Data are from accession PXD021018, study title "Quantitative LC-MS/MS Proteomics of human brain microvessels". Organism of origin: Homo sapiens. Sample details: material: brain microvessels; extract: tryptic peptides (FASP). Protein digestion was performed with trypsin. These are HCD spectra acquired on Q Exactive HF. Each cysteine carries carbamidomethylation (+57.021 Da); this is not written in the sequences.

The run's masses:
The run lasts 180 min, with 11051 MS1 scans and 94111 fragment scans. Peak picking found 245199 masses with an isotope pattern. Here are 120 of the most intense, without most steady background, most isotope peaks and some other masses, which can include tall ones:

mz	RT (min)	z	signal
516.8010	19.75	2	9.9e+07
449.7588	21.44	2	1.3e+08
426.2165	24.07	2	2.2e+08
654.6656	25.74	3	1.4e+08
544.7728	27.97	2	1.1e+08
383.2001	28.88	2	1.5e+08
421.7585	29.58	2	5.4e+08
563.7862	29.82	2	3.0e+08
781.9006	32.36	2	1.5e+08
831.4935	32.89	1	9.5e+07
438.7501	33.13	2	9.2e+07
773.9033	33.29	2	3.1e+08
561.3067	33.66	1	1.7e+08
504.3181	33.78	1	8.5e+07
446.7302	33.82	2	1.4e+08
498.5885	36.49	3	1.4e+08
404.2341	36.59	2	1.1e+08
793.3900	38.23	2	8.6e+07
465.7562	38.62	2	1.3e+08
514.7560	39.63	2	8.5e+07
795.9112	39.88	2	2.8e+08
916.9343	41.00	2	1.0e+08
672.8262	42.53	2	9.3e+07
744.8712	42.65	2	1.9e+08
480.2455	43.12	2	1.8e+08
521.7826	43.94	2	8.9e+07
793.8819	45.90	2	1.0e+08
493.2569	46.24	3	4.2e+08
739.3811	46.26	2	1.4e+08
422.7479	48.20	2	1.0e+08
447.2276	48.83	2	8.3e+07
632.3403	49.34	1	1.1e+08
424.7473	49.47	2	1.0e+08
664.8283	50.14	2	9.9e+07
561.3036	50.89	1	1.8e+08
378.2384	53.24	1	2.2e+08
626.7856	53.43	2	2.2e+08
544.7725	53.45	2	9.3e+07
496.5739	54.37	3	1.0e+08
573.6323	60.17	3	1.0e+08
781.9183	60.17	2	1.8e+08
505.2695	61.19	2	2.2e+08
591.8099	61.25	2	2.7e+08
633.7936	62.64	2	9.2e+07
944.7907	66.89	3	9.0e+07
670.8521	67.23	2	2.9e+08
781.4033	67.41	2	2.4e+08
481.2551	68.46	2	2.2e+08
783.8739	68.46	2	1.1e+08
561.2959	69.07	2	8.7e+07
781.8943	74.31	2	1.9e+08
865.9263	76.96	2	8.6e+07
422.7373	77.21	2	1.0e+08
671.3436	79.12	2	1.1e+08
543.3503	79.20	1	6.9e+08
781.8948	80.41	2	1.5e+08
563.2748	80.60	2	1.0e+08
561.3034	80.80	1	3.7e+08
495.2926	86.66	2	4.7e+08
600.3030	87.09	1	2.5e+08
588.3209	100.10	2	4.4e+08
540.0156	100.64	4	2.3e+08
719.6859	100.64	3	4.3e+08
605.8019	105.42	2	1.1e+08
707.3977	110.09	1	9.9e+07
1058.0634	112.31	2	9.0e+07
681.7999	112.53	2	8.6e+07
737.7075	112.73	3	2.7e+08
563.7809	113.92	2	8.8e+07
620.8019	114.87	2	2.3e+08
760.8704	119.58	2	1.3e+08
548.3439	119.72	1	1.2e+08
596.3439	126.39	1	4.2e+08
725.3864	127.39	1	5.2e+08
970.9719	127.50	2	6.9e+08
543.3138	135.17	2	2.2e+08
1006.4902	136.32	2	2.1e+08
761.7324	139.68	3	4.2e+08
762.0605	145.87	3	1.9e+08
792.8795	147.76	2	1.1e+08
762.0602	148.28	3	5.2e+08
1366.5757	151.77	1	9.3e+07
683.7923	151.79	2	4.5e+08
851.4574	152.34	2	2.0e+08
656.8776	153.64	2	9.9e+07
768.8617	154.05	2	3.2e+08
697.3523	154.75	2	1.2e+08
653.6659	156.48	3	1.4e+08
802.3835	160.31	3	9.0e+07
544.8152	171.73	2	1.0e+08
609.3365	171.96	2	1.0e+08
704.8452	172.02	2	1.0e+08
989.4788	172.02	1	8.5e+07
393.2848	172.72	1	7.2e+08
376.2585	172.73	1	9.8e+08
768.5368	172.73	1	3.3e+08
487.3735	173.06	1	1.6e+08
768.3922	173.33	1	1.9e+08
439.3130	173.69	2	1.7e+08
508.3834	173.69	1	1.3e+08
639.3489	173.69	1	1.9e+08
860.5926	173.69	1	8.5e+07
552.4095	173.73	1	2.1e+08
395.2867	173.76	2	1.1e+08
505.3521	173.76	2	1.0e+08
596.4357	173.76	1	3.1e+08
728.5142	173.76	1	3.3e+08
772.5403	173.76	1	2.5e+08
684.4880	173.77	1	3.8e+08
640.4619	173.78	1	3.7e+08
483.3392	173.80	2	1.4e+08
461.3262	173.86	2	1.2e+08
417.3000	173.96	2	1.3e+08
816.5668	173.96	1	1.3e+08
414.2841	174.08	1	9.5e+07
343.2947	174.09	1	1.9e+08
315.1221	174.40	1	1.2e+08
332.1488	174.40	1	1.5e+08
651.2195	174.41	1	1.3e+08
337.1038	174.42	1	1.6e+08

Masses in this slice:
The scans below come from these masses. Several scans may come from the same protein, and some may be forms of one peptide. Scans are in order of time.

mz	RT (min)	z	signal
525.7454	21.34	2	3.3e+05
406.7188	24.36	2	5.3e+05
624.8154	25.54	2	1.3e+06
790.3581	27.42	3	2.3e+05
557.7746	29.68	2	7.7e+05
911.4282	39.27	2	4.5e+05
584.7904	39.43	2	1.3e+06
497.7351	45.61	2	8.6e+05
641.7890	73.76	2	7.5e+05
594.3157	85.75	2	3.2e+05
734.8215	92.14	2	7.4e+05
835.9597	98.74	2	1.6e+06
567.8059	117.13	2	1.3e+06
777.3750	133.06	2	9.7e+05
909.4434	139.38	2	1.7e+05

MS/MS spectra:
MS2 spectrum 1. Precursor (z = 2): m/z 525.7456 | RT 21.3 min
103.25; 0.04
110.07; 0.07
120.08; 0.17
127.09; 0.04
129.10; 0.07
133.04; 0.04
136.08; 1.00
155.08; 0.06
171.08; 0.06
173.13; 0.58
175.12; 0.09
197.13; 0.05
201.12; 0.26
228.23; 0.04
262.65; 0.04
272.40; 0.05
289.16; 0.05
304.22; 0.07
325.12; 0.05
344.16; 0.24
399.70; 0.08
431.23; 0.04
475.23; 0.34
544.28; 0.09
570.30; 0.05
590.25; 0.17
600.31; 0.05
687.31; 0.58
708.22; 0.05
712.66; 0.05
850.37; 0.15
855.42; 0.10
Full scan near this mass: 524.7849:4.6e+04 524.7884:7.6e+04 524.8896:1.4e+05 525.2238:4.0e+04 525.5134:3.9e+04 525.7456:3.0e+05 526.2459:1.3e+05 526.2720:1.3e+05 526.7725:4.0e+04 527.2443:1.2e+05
Peptide: SLYPDGEGGR
Estimated probability: 99%
Protein: Collagen alpha-1(XII) chain (COL12A1, Q99715)
Peaks accounted for:
175.12 y1+
289.16 y3+
475.23 y5+
590.25 y6+
687.31 y7+
344.16 y7++
850.37 y8+
201.12 b2+
173.13 a2+
136.08 immonium Y

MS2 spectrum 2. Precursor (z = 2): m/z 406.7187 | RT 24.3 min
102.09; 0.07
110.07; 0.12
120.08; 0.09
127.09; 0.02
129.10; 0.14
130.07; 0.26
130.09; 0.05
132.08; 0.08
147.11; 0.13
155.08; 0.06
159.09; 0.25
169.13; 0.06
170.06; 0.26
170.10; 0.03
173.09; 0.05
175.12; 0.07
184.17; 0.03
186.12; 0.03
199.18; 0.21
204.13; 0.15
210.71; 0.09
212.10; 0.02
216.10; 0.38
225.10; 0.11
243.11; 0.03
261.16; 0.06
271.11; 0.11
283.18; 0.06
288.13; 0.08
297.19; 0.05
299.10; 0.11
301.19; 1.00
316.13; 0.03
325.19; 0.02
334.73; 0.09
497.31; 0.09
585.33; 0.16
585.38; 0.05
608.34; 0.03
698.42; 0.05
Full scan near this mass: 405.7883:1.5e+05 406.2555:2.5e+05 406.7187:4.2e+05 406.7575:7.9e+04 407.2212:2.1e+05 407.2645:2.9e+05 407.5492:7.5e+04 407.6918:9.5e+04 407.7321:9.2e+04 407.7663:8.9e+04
Peptide: WEPVPGK
Estimated probability: 95%
Protein: Collagen alpha-1(XII) chain (COL12A1, Q99715)
Peaks accounted for:
147.11 y1+
204.13 y2+
301.19 y3+
497.31 y5+
316.13 b2+
129.10 y1-H2O+
130.09 y1-NH3+
186.12 y2-H2O+
283.18 y3-H2O+
608.34 y6-H2O+
288.13 a2+
159.09 immonium W

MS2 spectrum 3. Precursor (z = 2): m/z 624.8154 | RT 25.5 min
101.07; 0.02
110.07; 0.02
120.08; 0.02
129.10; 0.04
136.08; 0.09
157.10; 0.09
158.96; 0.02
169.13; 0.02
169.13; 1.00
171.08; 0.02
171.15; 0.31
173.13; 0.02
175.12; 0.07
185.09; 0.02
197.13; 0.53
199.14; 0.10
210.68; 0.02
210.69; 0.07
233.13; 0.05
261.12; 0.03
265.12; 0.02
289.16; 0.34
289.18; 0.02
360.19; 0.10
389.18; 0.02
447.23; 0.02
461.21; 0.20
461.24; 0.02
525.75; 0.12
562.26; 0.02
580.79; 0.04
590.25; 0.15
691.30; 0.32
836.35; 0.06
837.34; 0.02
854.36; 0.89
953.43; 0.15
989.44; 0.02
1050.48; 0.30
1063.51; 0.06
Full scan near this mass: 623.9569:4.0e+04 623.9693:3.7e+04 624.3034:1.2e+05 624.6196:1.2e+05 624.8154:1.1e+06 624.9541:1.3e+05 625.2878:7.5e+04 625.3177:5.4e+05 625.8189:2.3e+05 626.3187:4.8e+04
Peptide: VVPVYTEGDGGR
Estimated probability: 99%
Protein: Collagen alpha-1(XII) chain (COL12A1, Q99715)
Peaks accounted for:
175.12 y1+
289.16 y3+
461.21 y5+
590.25 y6+
691.30 y7+
854.36 y8+
953.43 y9+
1050.48 y10+
525.75 y10++
199.14 b2+
836.35 y8-H2O+
837.34 y8-NH3+
171.15 a2+
169.13 int. VP-CO
197.13 int. VP
265.12 int. YT
360.19 int. PVY
461.24 int. PVYT
136.08 immonium Y

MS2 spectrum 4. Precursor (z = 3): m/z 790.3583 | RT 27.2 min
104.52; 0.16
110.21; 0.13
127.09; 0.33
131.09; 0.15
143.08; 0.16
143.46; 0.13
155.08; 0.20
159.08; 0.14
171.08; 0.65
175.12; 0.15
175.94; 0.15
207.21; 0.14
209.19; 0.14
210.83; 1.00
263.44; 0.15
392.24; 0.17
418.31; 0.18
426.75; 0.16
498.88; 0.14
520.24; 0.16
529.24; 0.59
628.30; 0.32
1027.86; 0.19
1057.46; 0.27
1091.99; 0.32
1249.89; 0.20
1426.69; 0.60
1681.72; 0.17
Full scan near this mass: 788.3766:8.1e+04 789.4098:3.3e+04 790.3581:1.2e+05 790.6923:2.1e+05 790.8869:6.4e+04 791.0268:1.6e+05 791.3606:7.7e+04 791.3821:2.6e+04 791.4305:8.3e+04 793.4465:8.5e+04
Peptide: GEP(ox)GP(ox)GGRP(ox)GFPGTP(ox)GMQGPP(ox)GER
Estimated probability: 10%
Close rivals: GEPGP(ox)GGRP(ox)GFP(ox)GTP(ox)GMQGPP(ox)GER (5%); GEP(ox)GP(ox)GGRPGFP(ox)GTP(ox)GMQGPP(ox)GER (5%); GEP(ox)GPGGRP(ox)GFP(ox)GTP(ox)GMQGPP(ox)GER (5%); something unlisted (75%)
Protein: Collagen alpha-1(XII) chain (COL12A1, Q99715), if the peptide is right
Peaks accounted for under the best match:
175.12 y1+
628.30 y6+
1091.99 y22++
1057.46 b11+
529.24 b11++
520.24 b11-H2O++
159.08 a2+

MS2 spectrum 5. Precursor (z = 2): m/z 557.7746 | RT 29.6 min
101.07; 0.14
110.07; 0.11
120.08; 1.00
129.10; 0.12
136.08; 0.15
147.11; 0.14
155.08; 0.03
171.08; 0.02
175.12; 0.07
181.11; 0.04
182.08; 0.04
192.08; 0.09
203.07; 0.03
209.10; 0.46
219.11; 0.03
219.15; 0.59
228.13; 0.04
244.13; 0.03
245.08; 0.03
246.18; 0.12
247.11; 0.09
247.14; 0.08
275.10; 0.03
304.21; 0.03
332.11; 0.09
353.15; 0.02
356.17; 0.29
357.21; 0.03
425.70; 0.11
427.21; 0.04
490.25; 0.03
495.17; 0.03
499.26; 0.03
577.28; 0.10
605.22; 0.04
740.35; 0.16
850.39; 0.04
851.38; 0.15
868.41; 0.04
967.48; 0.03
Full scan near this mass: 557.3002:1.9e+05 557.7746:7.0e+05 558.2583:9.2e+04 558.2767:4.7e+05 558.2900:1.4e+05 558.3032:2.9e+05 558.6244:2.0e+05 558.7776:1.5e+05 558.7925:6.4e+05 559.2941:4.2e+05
Peptide: FVQYSDEVK
Estimated probability: 99%
Protein: Collagen alpha-1(XII) chain (COL12A1, Q99715)
Peaks accounted for:
147.11 y1+
246.18 y2+
490.25 y4+
577.28 y5+
740.35 y6+
868.41 y7+
967.48 y8+
247.14 b2+
129.10 y1-H2O+
357.21 y3-H2O+
850.39 y7-H2O+
851.38 y7-NH3+
425.70 y7-H2O++
219.15 a2+
203.07 int. SD
228.13 int. VQ
245.08 int. DE
332.11 int. SDE
495.17 int. YSDE
101.07 immonium Q
120.08 immonium F
136.08 immonium Y

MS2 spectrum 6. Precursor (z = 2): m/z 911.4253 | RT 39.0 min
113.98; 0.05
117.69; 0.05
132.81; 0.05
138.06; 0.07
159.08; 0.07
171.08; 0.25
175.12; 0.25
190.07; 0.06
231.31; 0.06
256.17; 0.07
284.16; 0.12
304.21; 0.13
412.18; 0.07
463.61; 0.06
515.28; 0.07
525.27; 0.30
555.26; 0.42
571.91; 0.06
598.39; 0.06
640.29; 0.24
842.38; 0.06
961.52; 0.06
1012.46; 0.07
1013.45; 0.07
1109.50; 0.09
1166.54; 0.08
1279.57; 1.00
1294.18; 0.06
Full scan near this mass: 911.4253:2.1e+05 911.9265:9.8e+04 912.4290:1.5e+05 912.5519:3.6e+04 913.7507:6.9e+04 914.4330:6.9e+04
Peptide: TGTP(ox)GLP(ox)GPP(ox)GPMGPP(ox)GDR
Estimated probability: 30%
Close rivals: something unlisted (70%)
Protein: Collagen alpha-1(XII) chain (COL12A1, Q99715), if the peptide is right
Peaks accounted for:
175.12 y1+
842.38 y8+
1012.46 y10+
1109.50 y11+
555.26 y11++
1279.57 y13+
640.29 y13++
159.08 b2+
412.18 b5-H2O+
525.27 b6-H2O+
171.08 int. P(ox)G
284.16 int. P(ox)GL

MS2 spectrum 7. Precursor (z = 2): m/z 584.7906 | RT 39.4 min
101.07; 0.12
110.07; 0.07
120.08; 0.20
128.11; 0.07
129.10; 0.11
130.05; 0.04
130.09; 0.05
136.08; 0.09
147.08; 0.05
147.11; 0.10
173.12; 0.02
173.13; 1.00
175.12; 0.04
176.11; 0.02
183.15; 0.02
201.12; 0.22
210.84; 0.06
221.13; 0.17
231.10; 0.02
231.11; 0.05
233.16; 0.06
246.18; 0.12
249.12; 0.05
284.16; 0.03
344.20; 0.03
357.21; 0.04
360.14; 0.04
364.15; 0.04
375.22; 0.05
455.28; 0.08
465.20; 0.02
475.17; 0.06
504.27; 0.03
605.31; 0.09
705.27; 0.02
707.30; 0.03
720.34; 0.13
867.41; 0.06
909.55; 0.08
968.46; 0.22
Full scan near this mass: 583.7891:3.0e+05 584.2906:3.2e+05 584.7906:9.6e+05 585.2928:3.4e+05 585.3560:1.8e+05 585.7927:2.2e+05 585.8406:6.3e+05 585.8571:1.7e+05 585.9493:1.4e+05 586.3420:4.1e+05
Peptide: TVTFDTEEVK
Estimated probability: 99%
Protein: Collagen alpha-1(XII) chain (COL12A1, Q99715)
Peaks accounted for:
147.11 y1+
246.18 y2+
375.22 y3+
504.27 y4+
605.31 y5+
720.34 y6+
867.41 y7+
968.46 y8+
201.12 b2+
129.10 y1-H2O+
130.09 y1-NH3+
357.21 y3-H2O+
284.16 b3-H2O+
173.13 a2+
221.13 int. TF-CO
231.10 int. TE
231.11 int. TF-H2O
249.12 int. TF
360.14 int. TEE
364.15 int. TFD
465.20 int. TFDT
475.17 int. DTEE
120.08 immonium F

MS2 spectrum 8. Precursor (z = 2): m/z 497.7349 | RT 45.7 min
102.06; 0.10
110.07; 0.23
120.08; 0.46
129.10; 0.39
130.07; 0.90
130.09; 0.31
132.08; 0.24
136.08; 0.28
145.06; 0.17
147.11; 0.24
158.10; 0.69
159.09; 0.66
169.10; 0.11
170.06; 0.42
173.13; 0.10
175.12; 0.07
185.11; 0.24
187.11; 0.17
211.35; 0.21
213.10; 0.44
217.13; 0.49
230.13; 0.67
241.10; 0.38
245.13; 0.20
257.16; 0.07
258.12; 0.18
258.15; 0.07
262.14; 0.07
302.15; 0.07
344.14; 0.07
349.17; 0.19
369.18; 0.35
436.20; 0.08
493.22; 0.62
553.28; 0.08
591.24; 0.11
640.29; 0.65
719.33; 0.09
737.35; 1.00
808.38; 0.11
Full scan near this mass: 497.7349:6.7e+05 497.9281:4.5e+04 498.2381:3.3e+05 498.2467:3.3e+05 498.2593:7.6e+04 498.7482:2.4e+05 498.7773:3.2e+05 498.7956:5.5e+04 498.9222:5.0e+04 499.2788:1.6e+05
Peptide: WAPFGSSDK
Estimated probability: 99%
Protein: Collagen alpha-1(XII) chain (COL12A1, Q99715)
Peaks accounted for:
147.11 y1+
262.14 y2+
349.17 y3+
436.20 y4+
493.22 y5+
640.29 y6+
737.35 y7+
369.18 y7++
808.38 y8+
258.12 b2+
129.10 y1-H2O+
130.09 y1-NH3+
719.33 y7-H2O+
230.13 a2+
145.06 int. GS
169.10 int. AP
217.13 int. PF-CO
245.13 int. PF
302.15 int. PFG
591.24 int. PFGSSD
120.08 immonium F
159.09 immonium W

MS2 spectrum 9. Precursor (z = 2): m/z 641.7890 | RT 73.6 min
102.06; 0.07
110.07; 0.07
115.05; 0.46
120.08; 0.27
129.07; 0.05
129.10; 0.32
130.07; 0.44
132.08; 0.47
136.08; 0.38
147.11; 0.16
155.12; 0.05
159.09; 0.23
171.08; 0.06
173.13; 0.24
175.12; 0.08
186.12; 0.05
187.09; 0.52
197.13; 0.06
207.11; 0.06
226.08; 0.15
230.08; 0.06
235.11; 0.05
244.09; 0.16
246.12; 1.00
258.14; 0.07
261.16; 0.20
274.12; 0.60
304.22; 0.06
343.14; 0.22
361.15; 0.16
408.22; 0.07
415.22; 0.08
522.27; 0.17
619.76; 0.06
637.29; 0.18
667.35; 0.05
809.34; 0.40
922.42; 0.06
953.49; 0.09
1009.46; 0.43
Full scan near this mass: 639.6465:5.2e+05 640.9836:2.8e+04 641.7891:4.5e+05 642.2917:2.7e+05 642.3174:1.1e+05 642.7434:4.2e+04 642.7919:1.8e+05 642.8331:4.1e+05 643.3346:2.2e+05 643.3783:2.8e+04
Peptide: SWSIGDDNFNK
Estimated probability: 99%
Protein: Collagen alpha-1(XII) chain (COL12A1, Q99715)
Peaks accounted for:
147.11 y1+
261.16 y2+
408.22 y3+
522.27 y4+
637.29 y5+
809.34 y7+
922.42 y8+
1009.46 y9+
274.12 b2+
361.15 b3+
129.10 y1-H2O+
343.14 b3-H2O+
246.12 a2+
230.08 int. DN
258.14 int. SIG
120.08 immonium F
159.09 immonium W

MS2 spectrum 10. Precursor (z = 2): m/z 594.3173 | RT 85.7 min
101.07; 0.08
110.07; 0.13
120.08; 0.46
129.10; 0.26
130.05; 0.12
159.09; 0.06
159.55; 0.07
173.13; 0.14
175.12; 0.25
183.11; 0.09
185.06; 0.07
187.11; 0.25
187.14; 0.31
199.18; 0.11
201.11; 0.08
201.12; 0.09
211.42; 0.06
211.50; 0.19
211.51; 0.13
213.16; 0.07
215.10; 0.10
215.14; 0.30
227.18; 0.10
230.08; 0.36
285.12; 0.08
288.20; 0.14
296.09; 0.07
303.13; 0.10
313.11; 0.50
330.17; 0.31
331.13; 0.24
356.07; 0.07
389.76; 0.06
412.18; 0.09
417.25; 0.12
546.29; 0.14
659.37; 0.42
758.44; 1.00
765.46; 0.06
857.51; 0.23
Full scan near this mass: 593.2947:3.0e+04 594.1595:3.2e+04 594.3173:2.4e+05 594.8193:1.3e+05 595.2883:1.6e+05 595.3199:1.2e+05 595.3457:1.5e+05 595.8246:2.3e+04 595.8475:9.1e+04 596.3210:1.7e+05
Peptide: DNTVVLEELR
Estimated probability: 99%
Protein: Collagen alpha-1(XII) chain (COL12A1, Q99715)
Peaks accounted for:
175.12 y1+
288.20 y2+
417.25 y3+
546.29 y4+
659.37 y5+
758.44 y6+
857.51 y7+
230.08 b2+
331.13 b3+
313.11 b3-H2O+
412.18 b4-H2O+
303.13 a3+
173.13 int. TV-CO
183.11 int. TV-H2O
201.12 int. TV
213.16 int. VL

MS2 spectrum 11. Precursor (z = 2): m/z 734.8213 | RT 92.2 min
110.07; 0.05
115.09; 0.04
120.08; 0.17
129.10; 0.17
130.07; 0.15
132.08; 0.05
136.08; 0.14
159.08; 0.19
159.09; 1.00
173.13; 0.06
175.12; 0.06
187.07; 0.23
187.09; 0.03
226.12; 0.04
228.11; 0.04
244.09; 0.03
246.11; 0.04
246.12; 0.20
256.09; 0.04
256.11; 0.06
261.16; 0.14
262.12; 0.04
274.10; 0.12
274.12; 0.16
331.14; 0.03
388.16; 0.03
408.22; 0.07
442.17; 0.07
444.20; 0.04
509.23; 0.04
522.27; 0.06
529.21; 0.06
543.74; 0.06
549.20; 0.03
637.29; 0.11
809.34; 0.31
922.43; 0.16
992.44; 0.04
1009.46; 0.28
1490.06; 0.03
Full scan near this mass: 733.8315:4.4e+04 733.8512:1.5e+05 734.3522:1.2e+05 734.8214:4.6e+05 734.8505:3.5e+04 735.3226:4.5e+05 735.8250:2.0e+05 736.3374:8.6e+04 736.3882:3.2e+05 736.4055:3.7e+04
Relative to scan 9, this peptide measures about 186.06 Da heavier. Recurring here: that scan's y2+, y3+, y4+, y5+, y7+, y8+ and y9+.
Peptide: DASWSIGDDNFNK
Estimated probability: 99%
Protein: Collagen alpha-1(XII) chain (COL12A1, Q99715)
Peaks accounted for:
261.16 y2+
408.22 y3+
522.27 y4+
637.29 y5+
809.34 y7+
922.43 y8+
1009.46 y9+
187.07 b2+
274.10 b3+
129.10 y1-H2O+
992.44 y9-NH3+
256.09 b3-H2O+
442.17 b4-H2O+
529.21 b5-H2O+
159.08 a2+
246.11 a3+
246.12 int. SW-CO
256.11 int. SW-H2O
262.12 int. NF
274.12 int. SW
120.08 immonium F
159.09 immonium W

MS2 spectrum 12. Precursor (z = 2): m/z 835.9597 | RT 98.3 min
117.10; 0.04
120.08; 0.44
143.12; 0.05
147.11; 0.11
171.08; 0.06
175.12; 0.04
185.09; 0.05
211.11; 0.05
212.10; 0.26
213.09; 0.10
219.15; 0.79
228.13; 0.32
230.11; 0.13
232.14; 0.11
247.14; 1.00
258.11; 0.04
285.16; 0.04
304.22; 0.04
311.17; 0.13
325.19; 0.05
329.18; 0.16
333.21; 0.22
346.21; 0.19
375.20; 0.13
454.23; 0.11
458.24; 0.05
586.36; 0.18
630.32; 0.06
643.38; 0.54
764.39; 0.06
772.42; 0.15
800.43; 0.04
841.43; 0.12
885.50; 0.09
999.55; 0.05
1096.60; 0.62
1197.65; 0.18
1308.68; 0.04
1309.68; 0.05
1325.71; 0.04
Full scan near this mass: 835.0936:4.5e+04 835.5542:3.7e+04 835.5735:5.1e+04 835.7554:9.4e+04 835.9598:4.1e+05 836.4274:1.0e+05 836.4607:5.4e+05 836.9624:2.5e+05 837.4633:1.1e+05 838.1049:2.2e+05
Peptide: VFVQTPNLEGPGVSVK
Estimated probability: 99%
Protein: Collagen alpha-1(XII) chain (COL12A1, Q99715)
Peaks accounted for:
147.11 y1+
333.21 y3+
586.36 y6+
643.38 y7+
772.42 y8+
885.50 y9+
999.55 y10+
1096.60 y11+
1197.65 y12+
1325.71 y13+
247.14 b2+
346.21 b3+
1308.68 y13-NH3+
219.15 a2+
212.10 int. PN
228.13 int. VQ
230.11 int. QT
311.17 int. GPGV
325.19 int. PNL
329.18 int. VQT
375.20 int. FVQ
454.23 int. PNLE
120.08 immonium F
1309.68 y13-NH3+ isotope

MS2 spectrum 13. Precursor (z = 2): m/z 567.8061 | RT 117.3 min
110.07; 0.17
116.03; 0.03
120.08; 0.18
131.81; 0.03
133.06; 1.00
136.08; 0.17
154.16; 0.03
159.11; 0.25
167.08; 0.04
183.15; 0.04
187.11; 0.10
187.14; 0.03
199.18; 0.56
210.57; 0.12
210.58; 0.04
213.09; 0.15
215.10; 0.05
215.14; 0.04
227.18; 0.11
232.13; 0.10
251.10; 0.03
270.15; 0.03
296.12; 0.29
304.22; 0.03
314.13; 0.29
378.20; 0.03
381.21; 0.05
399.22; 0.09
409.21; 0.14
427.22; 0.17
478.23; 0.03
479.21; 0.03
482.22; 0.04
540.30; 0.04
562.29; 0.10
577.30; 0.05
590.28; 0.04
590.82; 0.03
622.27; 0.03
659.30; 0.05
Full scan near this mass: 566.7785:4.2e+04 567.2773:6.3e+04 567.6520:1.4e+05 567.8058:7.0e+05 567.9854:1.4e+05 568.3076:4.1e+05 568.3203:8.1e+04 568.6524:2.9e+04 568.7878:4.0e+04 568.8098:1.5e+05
Peptide: LIPDTLYSVN
Estimated probability: 99%
Protein: Collagen alpha-1(XII) chain (COL12A1, Q99715)
Peaks accounted for:
133.06 y1+
232.13 y2+
482.22 y4+
227.18 b2+
540.30 b5+
116.03 y1-NH3+
215.10 y2-NH3+
577.30 y5-H2O+
199.18 a2+
159.11 int. SV-CO
187.11 int. SV
187.14 int. TL-CO
213.09 int. PD
215.14 int. TL
251.10 int. YS
296.12 int. PDT-H2O
314.13 int. PDT
378.20 int. TLY
427.22 int. IPDT
590.28 int. PDTLY
136.08 immonium Y

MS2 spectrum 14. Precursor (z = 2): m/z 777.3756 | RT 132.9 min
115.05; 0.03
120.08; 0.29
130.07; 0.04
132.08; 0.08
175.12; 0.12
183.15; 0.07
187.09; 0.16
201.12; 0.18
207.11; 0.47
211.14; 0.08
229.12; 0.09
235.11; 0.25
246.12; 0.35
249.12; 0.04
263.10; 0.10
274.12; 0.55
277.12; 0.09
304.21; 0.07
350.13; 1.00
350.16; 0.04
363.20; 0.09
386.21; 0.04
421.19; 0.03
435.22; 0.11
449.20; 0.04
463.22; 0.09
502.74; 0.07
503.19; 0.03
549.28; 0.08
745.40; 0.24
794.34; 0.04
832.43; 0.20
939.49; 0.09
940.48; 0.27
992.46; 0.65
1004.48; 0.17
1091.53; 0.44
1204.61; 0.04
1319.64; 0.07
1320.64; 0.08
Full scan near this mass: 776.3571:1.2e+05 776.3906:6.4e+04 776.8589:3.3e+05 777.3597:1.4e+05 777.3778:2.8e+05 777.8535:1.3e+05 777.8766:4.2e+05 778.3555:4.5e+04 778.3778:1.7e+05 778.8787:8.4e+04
Peptide: SFDIVCSPVWTSR
Estimated probability: 99%
Protein: Collagen alpha-1(XII) chain (COL12A1, Q99715)
Peaks accounted for:
175.12 y1+
363.20 y3+
549.28 y4+
745.40 y6+
832.43 y7+
992.46 y8+
1091.53 y9+
1204.61 y10+
1319.64 y11+
235.11 b2+
350.13 b3+
463.22 b4+
207.11 a2+
435.22 a4+
201.12 int. DI-CO
229.12 int. DI
263.10 int. FD
120.08 immonium F
1320.64 y11+ isotope

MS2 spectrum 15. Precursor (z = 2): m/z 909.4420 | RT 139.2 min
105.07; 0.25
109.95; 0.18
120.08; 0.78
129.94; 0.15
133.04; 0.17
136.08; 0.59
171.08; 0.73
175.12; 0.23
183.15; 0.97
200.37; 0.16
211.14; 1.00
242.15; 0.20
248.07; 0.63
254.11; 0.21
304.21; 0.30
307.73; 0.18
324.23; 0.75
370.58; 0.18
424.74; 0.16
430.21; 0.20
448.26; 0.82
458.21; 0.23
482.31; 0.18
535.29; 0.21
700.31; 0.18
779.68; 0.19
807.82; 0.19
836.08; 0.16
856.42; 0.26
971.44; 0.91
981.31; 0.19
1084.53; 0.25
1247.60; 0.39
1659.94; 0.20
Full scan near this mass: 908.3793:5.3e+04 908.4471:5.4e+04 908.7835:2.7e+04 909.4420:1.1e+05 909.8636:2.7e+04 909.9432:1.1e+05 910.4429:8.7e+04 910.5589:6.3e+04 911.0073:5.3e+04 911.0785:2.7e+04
Peptide: SCPLIYLDGYTSPGFK
Estimated probability: 99%
Protein: Collagen alpha-1(XII) chain (COL12A1, Q99715)
Peaks accounted for:
448.26 y4+
535.29 y5+
856.42 y8+
971.44 y9+
1084.53 y10+
1247.60 y11+
248.07 b2+
458.21 b4+
430.21 a4+
183.15 int. PL-CO
211.14 int. PL
324.23 int. PLI
120.08 immonium F
133.04 immonium C(cam)
136.08 immonium Y

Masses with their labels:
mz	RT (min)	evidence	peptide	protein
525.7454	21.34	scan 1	SLYPDGEGGR	COL12A1
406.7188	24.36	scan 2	WEPVPGK	COL12A1
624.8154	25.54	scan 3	VVPVYTEGDGGR	COL12A1
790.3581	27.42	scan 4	GEP(ox)GP(ox)GGRP(ox)GFPGTP(ox)GMQGPP(ox)GER (only a guess)	COL12A1, if the peptide is right
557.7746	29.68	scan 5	FVQYSDEVK	COL12A1
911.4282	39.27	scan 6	TGTP(ox)GLP(ox)GPP(ox)GPMGPP(ox)GDR (only a guess)	COL12A1, if the peptide is right
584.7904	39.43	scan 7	TVTFDTEEVK	COL12A1
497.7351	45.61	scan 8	WAPFGSSDK	COL12A1
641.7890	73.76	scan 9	SWSIGDDNFNK	COL12A1
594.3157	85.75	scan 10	DNTVVLEELR	COL12A1
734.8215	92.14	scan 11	DASWSIGDDNFNK	COL12A1
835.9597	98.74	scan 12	VFVQTPNLEGPGVSVK	COL12A1
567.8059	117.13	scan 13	LIPDTLYSVN	COL12A1
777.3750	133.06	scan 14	SFDIVCSPVWTSR	COL12A1
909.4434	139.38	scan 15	SCPLIYLDGYTSPGFK	COL12A1

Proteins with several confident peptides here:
- Scans 1, 2, 3, 5, 7, 8, 9, 10, 11, 12, 13, 14 and 15: 13 peptides of Collagen alpha-1(XII) chain (COL12A1, Q99715). These scans cover residues 1139-1148, 1586-1592, 1689-1697, 1825-1834, 1913-1924, 1994-2003, 2272-2287, 2329-2341, 2365-2373, 2507-2522, 2632-2641 and 2705-2717 of its 3063 residues. Scans 4 and 6 may belong here too.